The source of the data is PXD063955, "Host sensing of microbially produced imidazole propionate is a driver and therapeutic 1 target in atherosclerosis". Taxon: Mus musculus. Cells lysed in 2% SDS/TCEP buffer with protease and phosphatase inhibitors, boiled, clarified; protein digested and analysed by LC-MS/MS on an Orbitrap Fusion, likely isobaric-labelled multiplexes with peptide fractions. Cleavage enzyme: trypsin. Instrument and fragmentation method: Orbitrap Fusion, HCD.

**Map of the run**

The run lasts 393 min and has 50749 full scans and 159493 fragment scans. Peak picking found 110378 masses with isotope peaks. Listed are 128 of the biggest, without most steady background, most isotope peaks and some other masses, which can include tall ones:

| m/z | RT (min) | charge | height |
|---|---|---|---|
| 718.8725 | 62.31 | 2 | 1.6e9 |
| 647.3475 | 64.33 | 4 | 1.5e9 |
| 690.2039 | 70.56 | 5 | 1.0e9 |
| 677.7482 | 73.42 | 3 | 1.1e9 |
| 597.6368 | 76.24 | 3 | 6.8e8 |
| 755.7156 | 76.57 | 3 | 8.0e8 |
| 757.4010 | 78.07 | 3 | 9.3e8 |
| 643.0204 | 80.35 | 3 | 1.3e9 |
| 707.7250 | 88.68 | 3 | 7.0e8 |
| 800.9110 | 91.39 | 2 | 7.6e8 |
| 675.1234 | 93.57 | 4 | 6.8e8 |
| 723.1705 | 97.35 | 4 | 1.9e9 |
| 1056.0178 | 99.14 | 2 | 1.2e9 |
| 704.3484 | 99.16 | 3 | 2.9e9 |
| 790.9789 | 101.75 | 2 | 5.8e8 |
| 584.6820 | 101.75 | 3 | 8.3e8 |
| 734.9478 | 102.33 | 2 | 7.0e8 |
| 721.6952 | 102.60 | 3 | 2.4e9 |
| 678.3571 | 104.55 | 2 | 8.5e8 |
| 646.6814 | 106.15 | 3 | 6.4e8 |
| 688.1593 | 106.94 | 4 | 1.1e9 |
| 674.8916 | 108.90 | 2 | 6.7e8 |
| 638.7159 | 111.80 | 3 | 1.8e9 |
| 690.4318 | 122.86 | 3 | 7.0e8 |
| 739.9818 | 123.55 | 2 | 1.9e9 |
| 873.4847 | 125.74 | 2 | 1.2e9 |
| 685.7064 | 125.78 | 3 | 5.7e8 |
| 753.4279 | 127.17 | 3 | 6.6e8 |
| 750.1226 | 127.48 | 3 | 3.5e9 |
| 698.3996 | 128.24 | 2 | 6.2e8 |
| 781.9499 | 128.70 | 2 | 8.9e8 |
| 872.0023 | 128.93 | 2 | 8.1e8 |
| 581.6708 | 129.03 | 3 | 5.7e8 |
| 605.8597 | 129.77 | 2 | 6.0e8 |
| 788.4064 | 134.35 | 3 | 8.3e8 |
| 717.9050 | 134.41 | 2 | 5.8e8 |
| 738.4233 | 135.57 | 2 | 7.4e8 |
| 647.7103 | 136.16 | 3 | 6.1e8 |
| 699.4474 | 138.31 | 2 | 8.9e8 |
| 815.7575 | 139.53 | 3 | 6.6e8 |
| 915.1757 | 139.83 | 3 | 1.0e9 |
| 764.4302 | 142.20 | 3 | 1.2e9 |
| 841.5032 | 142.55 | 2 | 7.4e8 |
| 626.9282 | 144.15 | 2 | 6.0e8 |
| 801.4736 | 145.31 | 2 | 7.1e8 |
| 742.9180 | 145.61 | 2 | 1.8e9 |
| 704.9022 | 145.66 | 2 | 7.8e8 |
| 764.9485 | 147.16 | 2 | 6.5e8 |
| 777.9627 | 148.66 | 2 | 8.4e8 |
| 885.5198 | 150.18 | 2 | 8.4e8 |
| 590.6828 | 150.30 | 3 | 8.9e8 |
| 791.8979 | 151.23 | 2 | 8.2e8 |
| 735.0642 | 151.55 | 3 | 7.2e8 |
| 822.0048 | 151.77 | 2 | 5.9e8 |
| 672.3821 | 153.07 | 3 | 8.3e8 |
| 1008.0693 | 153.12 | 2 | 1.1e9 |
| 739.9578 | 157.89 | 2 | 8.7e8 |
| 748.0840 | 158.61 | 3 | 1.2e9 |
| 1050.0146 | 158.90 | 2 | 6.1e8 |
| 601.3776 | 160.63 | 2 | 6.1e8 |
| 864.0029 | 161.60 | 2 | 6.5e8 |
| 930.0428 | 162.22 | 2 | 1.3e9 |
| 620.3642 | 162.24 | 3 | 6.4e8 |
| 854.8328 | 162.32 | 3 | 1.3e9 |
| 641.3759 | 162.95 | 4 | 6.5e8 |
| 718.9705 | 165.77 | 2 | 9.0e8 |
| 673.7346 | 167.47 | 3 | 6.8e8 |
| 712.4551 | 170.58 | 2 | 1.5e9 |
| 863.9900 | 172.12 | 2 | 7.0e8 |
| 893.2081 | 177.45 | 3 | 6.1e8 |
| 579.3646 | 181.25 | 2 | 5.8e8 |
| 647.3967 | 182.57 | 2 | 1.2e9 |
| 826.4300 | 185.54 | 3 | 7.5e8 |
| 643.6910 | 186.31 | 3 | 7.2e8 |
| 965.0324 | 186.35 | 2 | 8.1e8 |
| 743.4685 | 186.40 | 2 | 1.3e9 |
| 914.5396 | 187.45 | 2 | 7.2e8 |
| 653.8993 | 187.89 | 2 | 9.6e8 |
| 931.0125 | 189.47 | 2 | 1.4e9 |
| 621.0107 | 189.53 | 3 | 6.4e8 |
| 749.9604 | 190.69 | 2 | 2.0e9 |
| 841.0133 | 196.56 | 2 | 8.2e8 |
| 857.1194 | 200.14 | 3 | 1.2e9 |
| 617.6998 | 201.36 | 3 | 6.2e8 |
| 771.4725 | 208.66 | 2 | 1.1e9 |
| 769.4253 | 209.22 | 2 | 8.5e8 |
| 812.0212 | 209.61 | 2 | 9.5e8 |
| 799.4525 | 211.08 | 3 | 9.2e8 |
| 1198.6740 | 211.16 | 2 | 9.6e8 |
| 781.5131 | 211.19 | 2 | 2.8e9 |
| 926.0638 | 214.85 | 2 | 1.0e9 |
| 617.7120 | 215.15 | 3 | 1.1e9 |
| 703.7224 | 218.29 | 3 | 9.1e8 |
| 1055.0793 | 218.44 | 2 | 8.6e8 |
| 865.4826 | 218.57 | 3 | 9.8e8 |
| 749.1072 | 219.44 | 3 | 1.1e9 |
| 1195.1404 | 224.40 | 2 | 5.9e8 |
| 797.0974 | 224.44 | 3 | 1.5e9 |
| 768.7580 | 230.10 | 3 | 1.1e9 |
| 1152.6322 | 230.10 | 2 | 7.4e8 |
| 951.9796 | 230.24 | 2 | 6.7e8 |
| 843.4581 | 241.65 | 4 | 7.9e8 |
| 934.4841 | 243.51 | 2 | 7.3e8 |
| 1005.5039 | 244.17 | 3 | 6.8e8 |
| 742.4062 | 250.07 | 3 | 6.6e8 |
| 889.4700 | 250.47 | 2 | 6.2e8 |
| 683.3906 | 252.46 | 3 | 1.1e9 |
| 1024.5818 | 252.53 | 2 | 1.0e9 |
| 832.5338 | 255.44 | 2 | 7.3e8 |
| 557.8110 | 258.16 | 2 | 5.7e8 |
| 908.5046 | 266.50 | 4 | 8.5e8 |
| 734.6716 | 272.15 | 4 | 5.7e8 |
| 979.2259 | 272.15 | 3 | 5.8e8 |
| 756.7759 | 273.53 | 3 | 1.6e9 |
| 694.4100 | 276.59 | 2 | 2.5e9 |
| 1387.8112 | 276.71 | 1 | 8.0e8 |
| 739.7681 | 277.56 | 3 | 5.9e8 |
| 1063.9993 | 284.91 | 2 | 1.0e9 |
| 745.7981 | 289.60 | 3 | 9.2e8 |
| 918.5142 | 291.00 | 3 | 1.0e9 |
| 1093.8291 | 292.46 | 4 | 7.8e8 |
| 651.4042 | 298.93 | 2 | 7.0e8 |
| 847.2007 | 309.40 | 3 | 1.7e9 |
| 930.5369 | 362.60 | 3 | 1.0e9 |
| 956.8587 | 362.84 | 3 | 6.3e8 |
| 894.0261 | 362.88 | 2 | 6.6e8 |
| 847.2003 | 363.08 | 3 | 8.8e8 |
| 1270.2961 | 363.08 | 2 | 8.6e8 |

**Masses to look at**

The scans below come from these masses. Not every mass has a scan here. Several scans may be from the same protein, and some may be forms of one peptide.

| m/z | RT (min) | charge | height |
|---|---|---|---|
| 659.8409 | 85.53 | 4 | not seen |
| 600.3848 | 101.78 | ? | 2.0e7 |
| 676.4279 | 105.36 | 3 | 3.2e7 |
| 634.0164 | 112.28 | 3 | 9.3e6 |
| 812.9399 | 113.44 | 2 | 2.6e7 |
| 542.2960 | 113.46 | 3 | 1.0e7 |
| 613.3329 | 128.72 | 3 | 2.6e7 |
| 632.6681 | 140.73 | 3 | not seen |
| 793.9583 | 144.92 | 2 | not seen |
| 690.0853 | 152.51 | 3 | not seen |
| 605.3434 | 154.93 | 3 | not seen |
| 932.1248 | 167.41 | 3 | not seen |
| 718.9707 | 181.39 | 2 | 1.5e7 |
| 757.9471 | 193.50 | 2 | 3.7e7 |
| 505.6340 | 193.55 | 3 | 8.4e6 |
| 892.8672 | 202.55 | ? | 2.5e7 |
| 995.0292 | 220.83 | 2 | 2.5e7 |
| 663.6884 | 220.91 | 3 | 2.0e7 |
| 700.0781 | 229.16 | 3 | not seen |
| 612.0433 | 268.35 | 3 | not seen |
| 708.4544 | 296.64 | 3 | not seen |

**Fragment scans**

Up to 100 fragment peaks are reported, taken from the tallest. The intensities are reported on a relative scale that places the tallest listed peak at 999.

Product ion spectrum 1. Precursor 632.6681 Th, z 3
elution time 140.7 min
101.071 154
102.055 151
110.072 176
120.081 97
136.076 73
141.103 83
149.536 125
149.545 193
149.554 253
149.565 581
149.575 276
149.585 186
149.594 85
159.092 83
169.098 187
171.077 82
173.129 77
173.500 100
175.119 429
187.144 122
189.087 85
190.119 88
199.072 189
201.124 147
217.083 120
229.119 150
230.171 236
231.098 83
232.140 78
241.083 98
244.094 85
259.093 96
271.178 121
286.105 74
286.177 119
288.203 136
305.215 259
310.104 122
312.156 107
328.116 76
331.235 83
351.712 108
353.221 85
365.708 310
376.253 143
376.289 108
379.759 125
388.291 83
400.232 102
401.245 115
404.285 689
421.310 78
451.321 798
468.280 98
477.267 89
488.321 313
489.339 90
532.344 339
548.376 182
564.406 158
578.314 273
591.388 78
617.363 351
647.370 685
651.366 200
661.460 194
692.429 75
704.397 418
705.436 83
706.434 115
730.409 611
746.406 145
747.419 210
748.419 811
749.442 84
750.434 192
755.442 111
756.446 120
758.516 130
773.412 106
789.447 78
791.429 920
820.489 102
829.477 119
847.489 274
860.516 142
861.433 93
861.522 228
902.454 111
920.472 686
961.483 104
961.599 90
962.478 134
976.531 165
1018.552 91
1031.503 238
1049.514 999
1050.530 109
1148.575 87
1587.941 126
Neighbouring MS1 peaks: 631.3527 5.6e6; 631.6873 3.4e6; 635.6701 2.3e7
Proposed sequence: (+304.21)-VQDTVEESSESILR [99%]
Fragment matches:
| m/z | ion |
|---|---|
| 175.119 | y(1) +R |
| 288.203 | y(2) +L |
| 488.321 | y(4) +SI |
| 617.363 | y(5) +E |
| 704.397 | y(6) +S |
| 791.429 | y(7) +S |
| 920.472 | y(8) +E |
| 1049.514 | y(9) +E |
| 1148.575 | y(10) +V |
| 404.285 | b(1) +(+304.21)-V |
| 532.344 | b(2) +Q |
| 647.370 | b(3) +D |
| 748.419 | b(4) +T |
| 847.489 | b(5) +V |
| 976.531 | b(6) +E |
| 271.178 | y(2)-NH3 |
| 773.412 | y(7)-H2O |
| 902.454 | y(8)-H2O |
| 1031.503 | y(9)-H2O |
| 730.409 | b(4)-H2O |
| 829.477 | b(5)-H2O |
| 376.289 | a(1) |
| 173.129 | int TV-CO |
| 189.087 | int DT-CO |
| 199.072 | int DT-H2O |
| 201.124 | int TV |
| 217.083 | int DT |
| 229.119 | int VE |
| 231.098 | int EE-CO |
| 241.083 | int EE-H2O |
| 244.094 | int QD |
| 259.093 | int EE |
| 101.071 | immonium Q |
| 102.055 | immonium E |
| 305.215 | cleaved tag |

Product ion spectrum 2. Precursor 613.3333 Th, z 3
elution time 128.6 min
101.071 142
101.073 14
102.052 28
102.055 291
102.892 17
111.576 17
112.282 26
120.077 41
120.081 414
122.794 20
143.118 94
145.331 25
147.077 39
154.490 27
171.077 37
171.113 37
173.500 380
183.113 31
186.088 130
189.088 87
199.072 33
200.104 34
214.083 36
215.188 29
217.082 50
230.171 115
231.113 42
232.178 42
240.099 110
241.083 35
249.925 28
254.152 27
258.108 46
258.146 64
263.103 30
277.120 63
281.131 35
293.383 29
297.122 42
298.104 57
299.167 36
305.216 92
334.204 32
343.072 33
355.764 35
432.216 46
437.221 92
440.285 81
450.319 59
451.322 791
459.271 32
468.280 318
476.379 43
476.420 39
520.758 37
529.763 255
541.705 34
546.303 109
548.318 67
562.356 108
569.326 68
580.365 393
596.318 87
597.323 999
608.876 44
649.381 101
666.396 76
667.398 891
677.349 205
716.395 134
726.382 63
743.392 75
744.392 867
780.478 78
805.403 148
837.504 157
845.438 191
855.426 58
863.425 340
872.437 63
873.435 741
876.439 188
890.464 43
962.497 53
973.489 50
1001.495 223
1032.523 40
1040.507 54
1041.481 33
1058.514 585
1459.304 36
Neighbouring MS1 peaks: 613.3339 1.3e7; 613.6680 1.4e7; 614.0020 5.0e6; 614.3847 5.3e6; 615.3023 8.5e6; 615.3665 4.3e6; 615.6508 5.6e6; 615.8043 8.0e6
Proposed sequence: (+304.21)-YEFEQGLSEK(+304.21) [99%]
Fragment matches:
| m/z | ion |
|---|---|
| 451.322 | y(1) +K(+304.21) |
| 580.365 | y(2) +E |
| 667.398 | y(3) +S |
| 334.204 | y(3)²⁺ |
| 780.478 | y(4) +L |
| 837.504 | y(5) +G |
| 468.280 | b(1) +(+304.21)-Y |
| 597.323 | b(2) +E |
| 744.392 | b(3) +F |
| 873.435 | b(4) +E |
| 1001.495 | b(5) +Q |
| 1058.514 | b(6) +G |
| 562.356 | y(2)-H2O |
| 649.381 | y(3)-H2O |
| 677.349 | y(9)-NH3²⁺ |
| 726.382 | b(3)-H2O |
| 855.426 | b(4)-H2O |
| 1040.507 | b(6)-H2O |
| 1041.481 | b(6)-NH3 |
| 440.285 | a(1) |
| 569.326 | a(2) |
| 716.395 | a(3) |
| 845.438 | a(4) |
| 143.118 | int GL-CO |
| 171.113 | int GL |
| 186.088 | int QG |
| 189.088 | int SE-CO |
| 199.072 | int SE-H2O |
| 217.082 | int SE |
| 240.099 | int EQ-H2O |
| 258.108 | int EQ |
| 258.146 | int GLS |
| 277.120 | int EF |
| 101.071 | immonium Q |
| 102.055 | immonium E |
| 120.081 | immonium F |
| 305.216 | cleaved tag |

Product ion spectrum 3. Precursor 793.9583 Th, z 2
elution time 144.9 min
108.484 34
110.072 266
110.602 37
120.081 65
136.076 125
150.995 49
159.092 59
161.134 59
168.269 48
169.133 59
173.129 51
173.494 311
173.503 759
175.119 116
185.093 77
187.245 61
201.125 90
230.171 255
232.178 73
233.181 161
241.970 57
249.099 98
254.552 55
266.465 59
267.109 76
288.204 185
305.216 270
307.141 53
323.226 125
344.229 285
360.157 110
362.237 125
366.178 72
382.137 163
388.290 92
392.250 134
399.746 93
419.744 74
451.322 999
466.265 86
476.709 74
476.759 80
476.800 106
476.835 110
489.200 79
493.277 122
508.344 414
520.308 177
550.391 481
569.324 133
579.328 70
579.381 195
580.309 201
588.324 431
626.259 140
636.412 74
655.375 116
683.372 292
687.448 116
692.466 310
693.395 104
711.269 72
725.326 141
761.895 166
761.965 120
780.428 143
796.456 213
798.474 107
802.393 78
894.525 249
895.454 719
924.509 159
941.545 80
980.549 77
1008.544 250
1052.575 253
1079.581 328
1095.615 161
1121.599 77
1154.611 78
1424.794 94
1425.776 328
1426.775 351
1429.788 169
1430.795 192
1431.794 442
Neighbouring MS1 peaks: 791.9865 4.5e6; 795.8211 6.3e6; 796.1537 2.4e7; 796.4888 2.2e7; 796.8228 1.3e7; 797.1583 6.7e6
Proposed sequence: (+304.21)-GMSISDLAGK(+304.21) [99%]
Fragment matches:
| m/z | ion |
|---|---|
| 451.322 | y(1) +K(+304.21) |
| 508.344 | y(2) +G |
| 579.381 | y(3) +A |
| 692.466 | y(4) +L |
| 894.525 | y(6) +SD |
| 362.237 | b(1) +(+304.21)-G |
| 493.277 | b(2) +M |
| 580.309 | b(3) +S |
| 693.395 | b(4) +I |
| 780.428 | b(5) +S |
| 895.454 | b(6) +D |
| 1008.544 | b(7) +L |
| 1079.581 | b(8) +A |
| 980.549 | a(7) |
| 305.216 | cleaved tag |

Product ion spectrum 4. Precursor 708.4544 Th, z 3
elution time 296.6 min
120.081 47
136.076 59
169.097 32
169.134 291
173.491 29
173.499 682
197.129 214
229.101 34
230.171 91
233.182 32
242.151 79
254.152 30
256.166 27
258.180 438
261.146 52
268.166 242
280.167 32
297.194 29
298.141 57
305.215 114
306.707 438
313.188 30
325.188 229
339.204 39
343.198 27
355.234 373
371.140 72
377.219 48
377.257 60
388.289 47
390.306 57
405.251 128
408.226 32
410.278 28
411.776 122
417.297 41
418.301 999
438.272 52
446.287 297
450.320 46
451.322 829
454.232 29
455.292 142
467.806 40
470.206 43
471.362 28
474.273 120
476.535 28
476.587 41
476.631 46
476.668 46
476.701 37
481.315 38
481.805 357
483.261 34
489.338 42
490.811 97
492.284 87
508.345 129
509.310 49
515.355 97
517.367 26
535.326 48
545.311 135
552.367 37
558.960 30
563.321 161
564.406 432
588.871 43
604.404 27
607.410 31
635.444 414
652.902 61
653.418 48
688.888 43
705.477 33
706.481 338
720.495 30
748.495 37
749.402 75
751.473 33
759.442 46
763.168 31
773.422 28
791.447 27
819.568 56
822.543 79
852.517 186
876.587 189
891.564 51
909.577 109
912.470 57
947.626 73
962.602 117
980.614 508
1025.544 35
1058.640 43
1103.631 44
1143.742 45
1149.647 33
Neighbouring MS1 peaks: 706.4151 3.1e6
Proposed sequence: (+304.21)-LPPPLSAPVAGLAALK(+304.21) [99%]
Fragment matches:
| m/z | ion |
|---|---|
| 451.322 | y(1) +K(+304.21) |
| 564.406 | y(2) +L |
| 635.444 | y(3) +A |
| 706.481 | y(4) +A |
| 819.568 | y(5) +L |
| 876.587 | y(6) +G |
| 947.626 | y(7) +A |
| 1143.742 | y(9) +PV |
| 418.301 | b(1) +(+304.21)-L |
| 515.355 | b(2) +P |
| 822.543 | b(5) +PPL |
| 909.577 | b(6) +S |
| 980.614 | b(7) +A |
| 891.564 | b(6)-H2O |
| 962.602 | b(7)-H2O |
| 390.306 | a(1) |
| 242.151 | int AGL |
| 256.166 | int LAA |
| 268.166 | int APV |
| 313.188 | int AGLA |
| 325.188 | int PVAG |
| 339.204 | int APVA |
| 405.251 | int PPPL |
| 438.272 | int PVAGL |
| 492.284 | int PPPLS |
| 509.310 | int PVAGLA |
| 563.321 | int PPPLSA |
| 305.215 | cleaved tag |

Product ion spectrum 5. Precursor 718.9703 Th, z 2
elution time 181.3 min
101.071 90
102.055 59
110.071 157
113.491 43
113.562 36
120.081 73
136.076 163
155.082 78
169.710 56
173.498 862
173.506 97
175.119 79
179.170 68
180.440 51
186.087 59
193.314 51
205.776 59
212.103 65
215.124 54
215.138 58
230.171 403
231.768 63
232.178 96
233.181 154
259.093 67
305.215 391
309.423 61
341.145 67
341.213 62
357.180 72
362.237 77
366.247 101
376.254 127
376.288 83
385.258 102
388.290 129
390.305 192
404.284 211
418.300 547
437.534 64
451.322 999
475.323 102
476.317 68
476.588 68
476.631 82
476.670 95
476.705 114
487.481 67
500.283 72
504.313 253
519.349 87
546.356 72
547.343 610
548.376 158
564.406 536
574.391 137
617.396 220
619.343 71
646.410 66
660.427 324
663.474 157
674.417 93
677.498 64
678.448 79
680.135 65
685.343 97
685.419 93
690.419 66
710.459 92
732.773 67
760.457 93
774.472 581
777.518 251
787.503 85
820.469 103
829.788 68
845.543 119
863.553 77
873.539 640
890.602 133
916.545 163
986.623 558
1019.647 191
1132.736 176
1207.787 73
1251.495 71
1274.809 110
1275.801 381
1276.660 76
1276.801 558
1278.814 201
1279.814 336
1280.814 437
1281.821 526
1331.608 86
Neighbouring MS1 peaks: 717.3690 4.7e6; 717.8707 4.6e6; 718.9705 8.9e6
Proposed sequence: (+304.21)-LEINVLK(+304.21) [99%]
Fragment matches:
| m/z | ion |
|---|---|
| 451.322 | y(1) +K(+304.21) |
| 564.406 | y(2) +L |
| 663.474 | y(3) +V |
| 777.518 | y(4) +N |
| 890.602 | y(5) +I |
| 1019.647 | y(6) +E |
| 418.300 | b(1) +(+304.21)-L |
| 547.343 | b(2) +E |
| 660.427 | b(3) +I |
| 774.472 | b(4) +N |
| 873.539 | b(5) +V |
| 986.623 | b(6) +L |
| 390.305 | a(1) |
| 519.349 | a(2) |
| 845.543 | a(5) |
| 710.459 | prec-NH3²⁺ |
| 357.180 | int EIN |
| 102.055 | immonium E |
| 305.215 | cleaved tag |

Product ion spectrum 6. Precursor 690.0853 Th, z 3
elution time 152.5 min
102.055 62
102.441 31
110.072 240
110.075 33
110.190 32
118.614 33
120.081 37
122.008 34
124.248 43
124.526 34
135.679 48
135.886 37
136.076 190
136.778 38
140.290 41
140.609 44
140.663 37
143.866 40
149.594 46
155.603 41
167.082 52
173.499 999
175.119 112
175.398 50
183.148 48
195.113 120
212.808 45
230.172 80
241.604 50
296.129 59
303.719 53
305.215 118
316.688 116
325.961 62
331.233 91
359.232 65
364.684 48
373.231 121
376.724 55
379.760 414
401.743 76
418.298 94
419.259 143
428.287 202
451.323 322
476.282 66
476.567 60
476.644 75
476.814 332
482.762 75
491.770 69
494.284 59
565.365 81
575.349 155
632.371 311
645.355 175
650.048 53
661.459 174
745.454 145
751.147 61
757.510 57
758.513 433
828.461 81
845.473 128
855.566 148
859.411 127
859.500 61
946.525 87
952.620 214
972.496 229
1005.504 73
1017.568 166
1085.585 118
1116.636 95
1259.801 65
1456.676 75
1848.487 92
Proposed sequence: (+304.21)-GNVGIGGSAVPPPPIK(+304.21) [98%]
Fragment matches:
| m/z | ion |
|---|---|
| 451.323 | y(1) +K(+304.21) |
| 661.459 | y(3) +PI |
| 331.233 | y(3)²⁺ |
| 758.513 | y(4) +P |
| 379.760 | y(4)²⁺ |
| 855.566 | y(5) +P |
| 428.287 | y(5)²⁺ |
| 952.620 | y(6) +P |
| 476.814 | y(6)²⁺ |
| 476.282 | b(2) +(+304.21)-GN |
| 575.349 | b(3) +V |
| 632.371 | b(4) +G |
| 745.454 | b(5) +I |
| 859.500 | b(7) +GG |
| 946.525 | b(8) +S |
| 1017.568 | b(9) +A |
| 1116.636 | b(10) +V |
| 305.215 | cleaved tag |
Apparently also in the isolation window: (+304.21)-NPEISHLLNNPDIMR (3+), giving y(1) 175.119, b(3) 645.355, b(5) 845.473, y(7) 859.411, y(8) 972.496, y(9) 1085.585

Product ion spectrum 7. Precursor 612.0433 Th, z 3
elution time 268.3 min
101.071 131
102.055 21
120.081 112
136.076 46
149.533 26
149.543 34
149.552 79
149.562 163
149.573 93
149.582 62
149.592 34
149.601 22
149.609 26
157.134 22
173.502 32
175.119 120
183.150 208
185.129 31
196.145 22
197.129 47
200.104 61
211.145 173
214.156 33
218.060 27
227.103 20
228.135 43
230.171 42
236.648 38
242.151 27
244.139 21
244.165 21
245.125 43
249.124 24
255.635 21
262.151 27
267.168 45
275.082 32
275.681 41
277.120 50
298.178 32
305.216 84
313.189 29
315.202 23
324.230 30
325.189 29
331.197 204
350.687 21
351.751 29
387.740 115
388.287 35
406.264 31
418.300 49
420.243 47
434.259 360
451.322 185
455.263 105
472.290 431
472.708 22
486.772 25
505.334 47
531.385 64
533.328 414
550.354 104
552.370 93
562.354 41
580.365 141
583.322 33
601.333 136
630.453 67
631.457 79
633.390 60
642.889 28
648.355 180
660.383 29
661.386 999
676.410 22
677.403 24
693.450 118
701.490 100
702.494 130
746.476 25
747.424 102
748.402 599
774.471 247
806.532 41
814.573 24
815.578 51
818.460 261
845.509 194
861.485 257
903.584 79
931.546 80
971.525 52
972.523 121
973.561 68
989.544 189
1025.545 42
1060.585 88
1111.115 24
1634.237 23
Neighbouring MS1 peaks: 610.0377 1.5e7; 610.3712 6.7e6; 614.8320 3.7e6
Proposed sequence: (+304.21)-DLDVALPIIEK(+304.21) [99%]
Fragment matches:
| m/z | ion |
|---|---|
| 451.322 | y(1) +K(+304.21) |
| 580.365 | y(2) +E |
| 693.450 | y(3) +I |
| 806.532 | y(4) +I |
| 903.584 | y(5) +P |
| 420.243 | b(1) +(+304.21)-D |
| 533.328 | b(2) +L |
| 648.355 | b(3) +D |
| 747.424 | b(4) +V |
| 818.460 | b(5) +A |
| 931.546 | b(6) +L |
| 562.354 | y(2)-H2O |
| 642.889 | y(9)-NH3²⁺ |
| 505.334 | a(2) |
| 102.055 | immonium E |
| 305.216 | cleaved tag |
Apparently also in the isolation window: (+304.21)-EVQLAQIFEPLSR (3+), giving y(1) 175.119, y(2) 262.151, y(4) 472.290, y(5) 601.333, b(3) 661.386, y(6) 748.402, b(4) 774.471, b(5) 845.509, y(7) 861.485, y(8) 989.544, y(9) 1060.585

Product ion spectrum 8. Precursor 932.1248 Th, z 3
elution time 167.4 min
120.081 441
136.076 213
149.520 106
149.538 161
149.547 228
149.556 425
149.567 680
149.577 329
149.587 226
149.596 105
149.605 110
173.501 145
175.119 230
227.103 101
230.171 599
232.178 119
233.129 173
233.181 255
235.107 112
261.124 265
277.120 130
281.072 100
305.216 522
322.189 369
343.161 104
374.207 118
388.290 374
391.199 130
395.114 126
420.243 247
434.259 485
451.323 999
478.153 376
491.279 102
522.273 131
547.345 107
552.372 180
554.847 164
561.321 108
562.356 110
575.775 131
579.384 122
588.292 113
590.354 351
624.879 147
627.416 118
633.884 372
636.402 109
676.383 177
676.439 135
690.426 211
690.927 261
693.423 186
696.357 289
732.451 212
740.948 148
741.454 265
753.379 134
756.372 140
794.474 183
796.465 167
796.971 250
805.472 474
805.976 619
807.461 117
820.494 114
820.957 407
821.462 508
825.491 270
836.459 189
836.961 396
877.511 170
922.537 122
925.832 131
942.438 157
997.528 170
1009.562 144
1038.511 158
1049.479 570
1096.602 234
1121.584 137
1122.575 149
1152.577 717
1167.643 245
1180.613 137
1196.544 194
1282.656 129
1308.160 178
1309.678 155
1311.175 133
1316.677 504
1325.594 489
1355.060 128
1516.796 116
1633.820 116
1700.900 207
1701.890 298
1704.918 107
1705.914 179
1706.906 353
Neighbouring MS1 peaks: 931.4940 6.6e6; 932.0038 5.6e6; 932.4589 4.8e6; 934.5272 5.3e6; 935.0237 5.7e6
Proposed sequence: (+304.21)-DAVNDDDFEPYLSSQTNQK(+304.21) [99%]
Fragment matches:
| m/z | ion |
|---|---|
| 451.323 | y(1) +K(+304.21) |
| 579.384 | y(2) +Q |
| 693.423 | y(3) +N |
| 794.474 | y(4) +T |
| 922.537 | y(5) +Q |
| 1009.562 | y(6) +S |
| 1096.602 | y(7) +S |
| 1152.577 | y(17)²⁺ |
| 420.243 | b(1) +(+304.21)-D |
| 491.279 | b(2) +A |
| 590.354 | b(3) +V |
| 1049.479 | b(7) |
| 1196.544 | b(8) +F |
| 1325.594 | b(9) +E |
| 562.356 | a(3) |
| 374.207 | int PYL |
| 120.081 | immonium F |
| 136.076 | immonium Y |
| 305.216 | cleaved tag |

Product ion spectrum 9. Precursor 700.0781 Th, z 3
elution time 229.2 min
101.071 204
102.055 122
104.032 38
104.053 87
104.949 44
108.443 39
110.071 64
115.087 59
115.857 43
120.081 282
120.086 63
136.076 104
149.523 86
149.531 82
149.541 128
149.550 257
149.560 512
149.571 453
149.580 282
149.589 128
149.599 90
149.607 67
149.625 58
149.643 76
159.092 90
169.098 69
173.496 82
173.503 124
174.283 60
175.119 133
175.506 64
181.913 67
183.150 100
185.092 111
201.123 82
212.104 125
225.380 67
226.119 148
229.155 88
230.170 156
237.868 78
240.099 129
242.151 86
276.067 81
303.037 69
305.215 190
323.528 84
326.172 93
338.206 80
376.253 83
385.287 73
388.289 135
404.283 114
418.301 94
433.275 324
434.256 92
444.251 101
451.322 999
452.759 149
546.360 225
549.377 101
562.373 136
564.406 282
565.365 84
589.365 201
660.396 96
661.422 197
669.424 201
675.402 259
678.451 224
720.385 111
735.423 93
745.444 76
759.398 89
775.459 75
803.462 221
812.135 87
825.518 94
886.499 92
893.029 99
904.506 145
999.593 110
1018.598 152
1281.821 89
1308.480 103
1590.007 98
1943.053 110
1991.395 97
Proposed sequence: (+304.21)-QLEQTLQQFNIK(+304.21) [99%]
Fragment matches:
| m/z | ion |
|---|---|
| 451.322 | y(1) +K(+304.21) |
| 564.406 | y(2) +I |
| 678.451 | y(3) +N |
| 825.518 | y(4) +F |
| 433.275 | b(1) +(+304.21)-Q |
| 546.360 | b(2) +L |
| 675.402 | b(3) +E |
| 803.462 | b(4) +Q |
| 904.506 | b(5) +T |
| 661.422 | y(3)-NH3 |
| 886.499 | b(5)-H2O |
| 999.593 | b(6)-H2O |
| 101.071 | immonium Q |
| 102.055 | immonium E |
| 120.081 | immonium F |
| 305.215 | cleaved tag |

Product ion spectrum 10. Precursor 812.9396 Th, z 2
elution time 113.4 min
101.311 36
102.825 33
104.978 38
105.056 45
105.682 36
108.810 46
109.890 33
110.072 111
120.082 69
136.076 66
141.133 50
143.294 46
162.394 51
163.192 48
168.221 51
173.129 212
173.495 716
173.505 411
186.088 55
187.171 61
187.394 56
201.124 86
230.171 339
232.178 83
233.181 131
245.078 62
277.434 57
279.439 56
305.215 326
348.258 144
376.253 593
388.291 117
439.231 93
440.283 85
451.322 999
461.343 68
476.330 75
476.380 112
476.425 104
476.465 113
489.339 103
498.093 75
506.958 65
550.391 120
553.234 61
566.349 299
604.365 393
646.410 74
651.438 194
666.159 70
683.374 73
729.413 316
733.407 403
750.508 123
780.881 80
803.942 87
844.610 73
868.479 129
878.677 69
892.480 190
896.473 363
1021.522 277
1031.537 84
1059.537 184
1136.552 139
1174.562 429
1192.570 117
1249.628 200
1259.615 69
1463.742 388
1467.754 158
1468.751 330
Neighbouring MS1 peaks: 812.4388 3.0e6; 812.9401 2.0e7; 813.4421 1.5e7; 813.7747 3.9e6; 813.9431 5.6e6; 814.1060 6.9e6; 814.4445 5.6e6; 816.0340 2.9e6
Proposed sequence: (+304.21)-ALDEYYDK(+304.21) [99%]
Fragment matches:
| m/z | ion |
|---|---|
| 451.322 | y(1) +K(+304.21) |
| 566.349 | y(2) +D |
| 729.413 | y(3) +Y |
| 892.480 | y(4) +Y |
| 1021.522 | y(5) +E |
| 1136.552 | y(6) +D |
| 1249.628 | y(7) +L |
| 376.253 | b(1) +(+304.21)-A |
| 489.339 | b(2) +L |
| 604.365 | b(3) +D |
| 733.407 | b(4) +E |
| 896.473 | b(5) +Y |
| 1059.537 | b(6) +Y |
| 1174.562 | b(7) +D |
| 348.258 | a(1) |
| 461.343 | a(2) |
| 868.479 | a(5) |
| 1031.537 | a(6) |
| 803.942 | prec-H2O²⁺ |
| 245.078 | int DE |
| 136.076 | immonium Y |
| 305.215 | cleaved tag |

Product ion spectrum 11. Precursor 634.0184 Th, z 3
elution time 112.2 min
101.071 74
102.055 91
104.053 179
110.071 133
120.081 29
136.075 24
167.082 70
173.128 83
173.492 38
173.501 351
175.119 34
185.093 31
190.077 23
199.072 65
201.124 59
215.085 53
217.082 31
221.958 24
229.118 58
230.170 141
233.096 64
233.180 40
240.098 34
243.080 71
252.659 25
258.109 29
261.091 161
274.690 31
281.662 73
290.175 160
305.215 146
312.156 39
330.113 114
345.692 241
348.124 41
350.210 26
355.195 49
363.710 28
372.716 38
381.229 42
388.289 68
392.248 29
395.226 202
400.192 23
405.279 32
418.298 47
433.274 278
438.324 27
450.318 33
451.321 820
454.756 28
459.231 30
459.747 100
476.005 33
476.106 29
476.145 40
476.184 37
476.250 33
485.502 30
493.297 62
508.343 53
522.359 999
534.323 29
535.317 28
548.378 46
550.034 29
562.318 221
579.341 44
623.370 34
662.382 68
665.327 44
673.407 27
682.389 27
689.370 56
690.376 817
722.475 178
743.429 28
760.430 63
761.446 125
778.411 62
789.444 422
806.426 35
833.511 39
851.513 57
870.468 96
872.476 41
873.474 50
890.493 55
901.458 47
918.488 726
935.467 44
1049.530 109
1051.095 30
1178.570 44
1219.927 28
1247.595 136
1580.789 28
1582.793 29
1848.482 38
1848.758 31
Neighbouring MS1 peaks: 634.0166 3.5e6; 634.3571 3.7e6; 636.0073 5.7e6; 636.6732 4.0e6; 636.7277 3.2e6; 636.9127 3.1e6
Proposed sequence: (+304.21)-QEQVEMESLAK(+304.21) [99%]
Fragment matches:
| m/z | ion |
|---|---|
| 451.321 | y(1) +K(+304.21) |
| 522.359 | y(2) +A |
| 722.475 | y(4) +SL |
| 851.513 | y(5) +E |
| 433.274 | b(1) +(+304.21)-Q |
| 562.318 | b(2) +E |
| 690.376 | b(3) +Q |
| 789.444 | b(4) +V |
| 918.488 | b(5) +E |
| 1049.530 | b(6) +M |
| 1178.570 | b(7) +E |
| 833.511 | y(5)-H2O |
| 901.458 | b(5)-NH3 |
| 1247.595 | b(8)-H2O |
| 405.279 | a(1) |
| 534.323 | a(2) |
| 662.382 | a(3) |
| 761.446 | a(4) |
| 890.493 | a(5) |
| 173.128 | int SL-CO |
| 199.072 | int ES-H2O |
| 201.124 | int SL |
| 217.082 | int ES |
| 229.118 | int VE |
| 233.096 | int EM-CO |
| 240.098 | int EQ-H2O |
| 243.080 | int EM-H2O |
| 258.109 | int EQ |
| 261.091 | int EM |
| 330.113 | int MES-H2O |
| 348.124 | int MES |
| 101.071 | immonium Q |
| 102.055 | immonium E |
| 104.053 | immonium M |
| 305.215 | cleaved tag |

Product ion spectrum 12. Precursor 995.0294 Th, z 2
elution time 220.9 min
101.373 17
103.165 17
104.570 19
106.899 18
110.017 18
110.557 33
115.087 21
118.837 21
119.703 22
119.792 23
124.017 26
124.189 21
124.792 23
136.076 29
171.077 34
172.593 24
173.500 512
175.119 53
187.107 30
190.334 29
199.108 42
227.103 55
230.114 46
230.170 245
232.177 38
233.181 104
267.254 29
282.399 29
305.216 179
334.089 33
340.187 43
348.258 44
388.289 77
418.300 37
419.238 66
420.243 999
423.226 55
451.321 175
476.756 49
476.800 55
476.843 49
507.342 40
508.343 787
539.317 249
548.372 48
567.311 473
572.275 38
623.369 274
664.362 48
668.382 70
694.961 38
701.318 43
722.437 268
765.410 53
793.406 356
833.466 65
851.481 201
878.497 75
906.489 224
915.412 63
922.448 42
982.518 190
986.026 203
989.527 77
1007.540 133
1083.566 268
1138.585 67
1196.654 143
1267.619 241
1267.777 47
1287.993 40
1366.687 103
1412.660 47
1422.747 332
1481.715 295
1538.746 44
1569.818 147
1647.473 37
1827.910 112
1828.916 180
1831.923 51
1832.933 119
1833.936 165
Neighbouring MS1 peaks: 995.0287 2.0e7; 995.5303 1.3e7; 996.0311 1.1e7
Proposed sequence: (+304.21)-DFPELTMEVDGK(+304.21) [99%]
Fragment matches:
| m/z | ion |
|---|---|
| 451.321 | y(1) +K(+304.21) |
| 508.343 | y(2) +G |
| 623.369 | y(3) +D |
| 722.437 | y(4) +V |
| 851.481 | y(5) +E |
| 982.518 | y(6) +M |
| 1083.566 | y(7) +T |
| 1196.654 | y(8) +L |
| 1422.747 | y(10) +PE |
| 1569.818 | y(11) +F |
| 420.243 | b(1) +(+304.21)-D |
| 567.311 | b(2) +F |
| 664.362 | b(3) +P |
| 793.406 | b(4) +E |
| 906.489 | b(5) +L |
| 1007.540 | b(6) +T |
| 1138.585 | b(7) +M |
| 1267.619 | b(8) +E |
| 1366.687 | b(9) +V |
| 1481.715 | b(10) +D |
| 1538.746 | b(11) +G |
| 833.466 | y(5)-H2O |
| 989.527 | b(6)-H2O |
| 539.317 | a(2) |
| 765.410 | a(4) |
| 878.497 | a(5) |
| 986.026 | prec-H2O²⁺ |
| 199.108 | int PE-CO |
| 227.103 | int PE |
| 340.187 | int PEL |
| 572.275 | int PELTM |
| 701.318 | int PELTME |
| 305.216 | cleaved tag |

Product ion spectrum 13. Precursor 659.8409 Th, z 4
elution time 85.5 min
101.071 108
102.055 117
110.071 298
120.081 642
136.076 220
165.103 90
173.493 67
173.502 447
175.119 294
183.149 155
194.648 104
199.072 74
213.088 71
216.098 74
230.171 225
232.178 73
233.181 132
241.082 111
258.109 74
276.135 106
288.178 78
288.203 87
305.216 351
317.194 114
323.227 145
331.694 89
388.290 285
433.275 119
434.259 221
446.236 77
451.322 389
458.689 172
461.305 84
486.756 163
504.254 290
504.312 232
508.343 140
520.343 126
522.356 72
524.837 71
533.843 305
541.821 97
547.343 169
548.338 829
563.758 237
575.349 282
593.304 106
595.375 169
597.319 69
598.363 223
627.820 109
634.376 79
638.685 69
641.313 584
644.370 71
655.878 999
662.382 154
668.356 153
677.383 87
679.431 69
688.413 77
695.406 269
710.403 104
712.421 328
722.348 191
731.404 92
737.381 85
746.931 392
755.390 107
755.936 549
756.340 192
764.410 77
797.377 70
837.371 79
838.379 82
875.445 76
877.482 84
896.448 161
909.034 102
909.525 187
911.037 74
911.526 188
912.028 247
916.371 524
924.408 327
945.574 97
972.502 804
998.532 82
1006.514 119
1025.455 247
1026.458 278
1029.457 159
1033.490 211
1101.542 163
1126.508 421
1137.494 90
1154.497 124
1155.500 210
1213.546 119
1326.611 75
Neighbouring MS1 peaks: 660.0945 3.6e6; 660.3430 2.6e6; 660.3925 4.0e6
Proposed sequence: (+304.21)-ELSK(+304.21)EDLSPIC(+57.02)DHSQNR [90%]
Fragment matches:
| m/z | ion |
|---|---|
| 175.119 | y(1) +R |
| 504.254 | y(4) +SQN |
| 641.313 | y(5) +H |
| 756.340 | y(6) +D |
| 916.371 | y(7) +C(+57.02) |
| 458.689 | y(7)²⁺ |
| 1029.457 | y(8) +I |
| 1126.508 | y(9) +P |
| 563.758 | y(9)²⁺ |
| 1213.546 | y(10) +S |
| 434.259 | b(1) +(+304.21)-E |
| 547.343 | b(2) +L |
| 634.376 | b(3) +S |
| 533.843 | b(4)²⁺ +K(+304.21) |
| 598.363 | b(5)²⁺ +E |
| 655.878 | b(6)²⁺ +D |
| 712.421 | b(7)²⁺ +L |
| 755.936 | b(8)²⁺ +S |
| 998.532 | b(12)²⁺ |
| 524.837 | b(4)-H2O²⁺ |
| 746.931 | b(8)-H2O²⁺ |
| 677.383 | int K(+304.21)ED |
| 764.410 | int SK(+304.21)ED |
| 101.071 | immonium Q |
| 102.055 | immonium E |
| 110.071 | immonium H |
| 305.216 | cleaved tag |
Apparently also in the isolation window: (+304.21)-GITINAAHVEYSTAAR (3+), giving y(3) 317.194, y(7) 797.377, y(8) 896.448, b(7) 945.574

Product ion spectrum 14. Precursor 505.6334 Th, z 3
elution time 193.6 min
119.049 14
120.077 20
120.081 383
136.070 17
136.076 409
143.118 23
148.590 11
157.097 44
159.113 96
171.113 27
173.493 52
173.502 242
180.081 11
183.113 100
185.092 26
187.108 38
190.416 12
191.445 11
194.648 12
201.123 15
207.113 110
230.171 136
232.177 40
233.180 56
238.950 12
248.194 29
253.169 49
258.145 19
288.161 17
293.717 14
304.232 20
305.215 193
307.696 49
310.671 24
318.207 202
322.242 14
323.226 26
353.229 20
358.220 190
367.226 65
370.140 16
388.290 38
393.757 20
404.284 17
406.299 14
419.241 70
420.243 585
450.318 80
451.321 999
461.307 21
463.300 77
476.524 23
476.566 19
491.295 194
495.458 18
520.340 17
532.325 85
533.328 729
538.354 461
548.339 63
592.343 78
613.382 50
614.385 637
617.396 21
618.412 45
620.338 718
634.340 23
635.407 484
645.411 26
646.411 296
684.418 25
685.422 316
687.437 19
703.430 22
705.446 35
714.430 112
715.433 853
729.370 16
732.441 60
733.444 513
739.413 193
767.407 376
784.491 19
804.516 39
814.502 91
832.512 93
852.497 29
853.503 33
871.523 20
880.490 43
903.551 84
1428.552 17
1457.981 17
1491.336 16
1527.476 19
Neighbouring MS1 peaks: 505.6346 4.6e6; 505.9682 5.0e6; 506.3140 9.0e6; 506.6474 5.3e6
Proposed sequence: (+304.21)-WEFIPSK(+304.21) [99%]
Fragment matches:
| m/z | ion |
|---|---|
| 451.321 | y(1) +K(+304.21) |
| 538.354 | y(2) +S |
| 635.407 | y(3) +P |
| 318.207 | y(3)²⁺ |
| 491.295 | b(1) +(+304.21)-W |
| 620.338 | b(2) +E |
| 767.407 | b(3) +F |
| 880.490 | b(4) +I |
| 520.340 | y(2)-H2O |
| 617.396 | y(3)-H2O |
| 463.300 | a(1) |
| 592.343 | a(2) |
| 739.413 | a(3) |
| 852.497 | a(4) |
| 120.081 | immonium F |
| 305.215 | cleaved tag |

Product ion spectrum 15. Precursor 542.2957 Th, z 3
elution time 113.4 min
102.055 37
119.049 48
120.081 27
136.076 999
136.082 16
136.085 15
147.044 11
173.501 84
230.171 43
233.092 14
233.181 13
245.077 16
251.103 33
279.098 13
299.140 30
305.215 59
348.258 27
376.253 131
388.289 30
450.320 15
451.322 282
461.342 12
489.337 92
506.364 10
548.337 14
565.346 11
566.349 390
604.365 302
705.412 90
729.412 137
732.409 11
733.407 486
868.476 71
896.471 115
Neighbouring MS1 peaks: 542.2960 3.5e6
The same neutral mass as scan 10, in a different charge state and at about the same time. The peaks in common include scan 10's b(1), b(2), b(3), b(4), b(5), y(1), y(2) and y(3).
Proposed sequence: (+304.21)-ALDEYYDK(+304.21) [99%]
Fragment matches:
| m/z | ion |
|---|---|
| 451.322 | y(1) +K(+304.21) |
| 566.349 | y(2) +D |
| 729.412 | y(3) +Y |
| 376.253 | b(1) +(+304.21)-A |
| 489.337 | b(2) +L |
| 604.365 | b(3) +D |
| 733.407 | b(4) +E |
| 896.471 | b(5) +Y |
| 548.337 | y(2)-H2O |
| 348.258 | a(1) |
| 461.342 | a(2) |
| 705.412 | a(4) |
| 868.476 | a(5) |
| 245.077 | int DE |
| 251.103 | int YD-CO |
| 279.098 | int YD |
| 102.055 | immonium E |
| 136.076 | immonium Y |
| 305.215 | cleaved tag |

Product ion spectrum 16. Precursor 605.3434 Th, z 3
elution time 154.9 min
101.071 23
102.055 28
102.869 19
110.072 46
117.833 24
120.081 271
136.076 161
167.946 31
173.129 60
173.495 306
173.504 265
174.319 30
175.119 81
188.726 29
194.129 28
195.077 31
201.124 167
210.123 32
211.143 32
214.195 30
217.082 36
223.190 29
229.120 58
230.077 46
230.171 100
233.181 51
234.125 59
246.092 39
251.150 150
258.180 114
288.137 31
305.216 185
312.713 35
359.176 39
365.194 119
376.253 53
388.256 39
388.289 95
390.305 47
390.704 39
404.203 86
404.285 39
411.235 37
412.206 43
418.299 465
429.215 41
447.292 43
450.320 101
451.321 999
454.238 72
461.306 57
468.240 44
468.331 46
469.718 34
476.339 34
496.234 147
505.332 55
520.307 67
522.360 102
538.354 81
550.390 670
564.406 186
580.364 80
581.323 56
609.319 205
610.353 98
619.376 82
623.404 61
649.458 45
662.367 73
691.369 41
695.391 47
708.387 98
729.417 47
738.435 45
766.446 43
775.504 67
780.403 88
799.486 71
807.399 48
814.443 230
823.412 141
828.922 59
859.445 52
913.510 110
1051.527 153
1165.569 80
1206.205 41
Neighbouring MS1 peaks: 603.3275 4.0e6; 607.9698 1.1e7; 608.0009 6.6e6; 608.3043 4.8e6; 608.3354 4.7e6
Proposed sequence: LHNMIVDLDNVVK(+304.21) [99%]
Fragment matches:
| m/z | ion |
|---|---|
| 451.321 | y(1) +K(+304.21) |
| 550.390 | y(2) +V |
| 649.458 | y(3) +V |
| 251.150 | b(2) +LH |
| 365.194 | b(3) +N |
| 496.234 | b(4) +M |
| 609.319 | b(5) +I |
| 708.387 | b(6) +V |
| 823.412 | b(7) +D |
| 412.206 | b(7)²⁺ |
| 1051.527 | b(9) +LD |
| 1165.569 | b(10) +N |
| 468.240 | a(4) |
| 581.323 | a(5) |
| 359.176 | int NMI |
| 110.072 | immonium H |
| 305.216 | cleaved tag |

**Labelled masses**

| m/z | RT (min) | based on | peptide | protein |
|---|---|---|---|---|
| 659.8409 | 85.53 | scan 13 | (+304.21)-ELSK(+304.21)EDLSPIC(+57.02)DHSQNR | Ptpn2 |
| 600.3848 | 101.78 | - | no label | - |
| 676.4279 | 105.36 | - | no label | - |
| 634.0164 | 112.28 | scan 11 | (+304.21)-QEQVEMESLAK(+304.21) | Immt |
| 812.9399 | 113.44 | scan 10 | (+304.21)-ALDEYYDK(+304.21) | Atp6v1a |
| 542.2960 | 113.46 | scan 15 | (+304.21)-ALDEYYDK(+304.21) | Atp6v1a |
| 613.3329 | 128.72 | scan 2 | (+304.21)-YEFEQGLSEK(+304.21) | Immt |
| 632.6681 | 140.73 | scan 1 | (+304.21)-VQDTVEESSESILR | Ptpn2 |
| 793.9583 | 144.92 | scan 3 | (+304.21)-GMSISDLAGK(+304.21) | Immt |
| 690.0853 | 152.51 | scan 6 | (+304.21)-GNVGIGGSAVPPPPIK(+304.21) | Ythdf3 |
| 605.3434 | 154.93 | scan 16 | LHNMIVDLDNVVK(+304.21) | Immt |
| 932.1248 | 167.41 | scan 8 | (+304.21)-DAVNDDDFEPYLSSQTNQK(+304.21) | a variant or close relative of Ythdf3 |
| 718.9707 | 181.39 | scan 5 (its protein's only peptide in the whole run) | (+304.21)-LEINVLK(+304.21) | Clk3 (rests on one peptide) |
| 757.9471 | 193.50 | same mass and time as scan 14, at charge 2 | (+304.21)-WEFIPSK(+304.21) | Atp6v1a |
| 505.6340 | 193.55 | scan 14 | (+304.21)-WEFIPSK(+304.21) | Atp6v1a |
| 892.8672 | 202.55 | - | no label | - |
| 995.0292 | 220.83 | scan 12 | (+304.21)-DFPELTMEVDGK(+304.21) | Atp6v1a |
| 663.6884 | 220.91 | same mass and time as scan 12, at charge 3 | (+304.21)-DFPELTMEVDGK(+304.21) | Atp6v1a |
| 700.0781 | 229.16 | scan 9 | (+304.21)-QLEQTLQQFNIK(+304.21) | Arfip2 |
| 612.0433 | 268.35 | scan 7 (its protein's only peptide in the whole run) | (+304.21)-DLDVALPIIEK(+304.21) | Tatdn3 (rests on one peptide) |
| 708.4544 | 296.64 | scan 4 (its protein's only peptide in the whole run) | (+304.21)-LPPPLSAPVAGLAALK(+304.21) | Cbx2 (rests on one peptide) |

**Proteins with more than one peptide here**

- Scans 1 and 13: 2 peptides of Tyrosine-protein phosphatase non-receptor type 2 (Ptpn2, Q06180). These scans cover residues 291-307 and 332-345 of its 406 residues.
- Scans 2, 3, 11 and 16: 4 peptides of MICOS complex subunit Mic60 (Immt, Q8CAQ8). These scans cover residues 211-221, 330-342, 385-394 and 506-515 of its 757 residues.
- Scans 6 and 8: 2 peptides of YTH domain-containing family protein 3 (Ythdf3, Q8BYK6) or of its close relatives.
- Scans 10, 12, 14 and 15: 3 peptides of V-type proton ATPase catalytic subunit A (Atp6v1a, P50516). These scans cover residues 133-139, 290-301 and 460-467 of its 617 residues.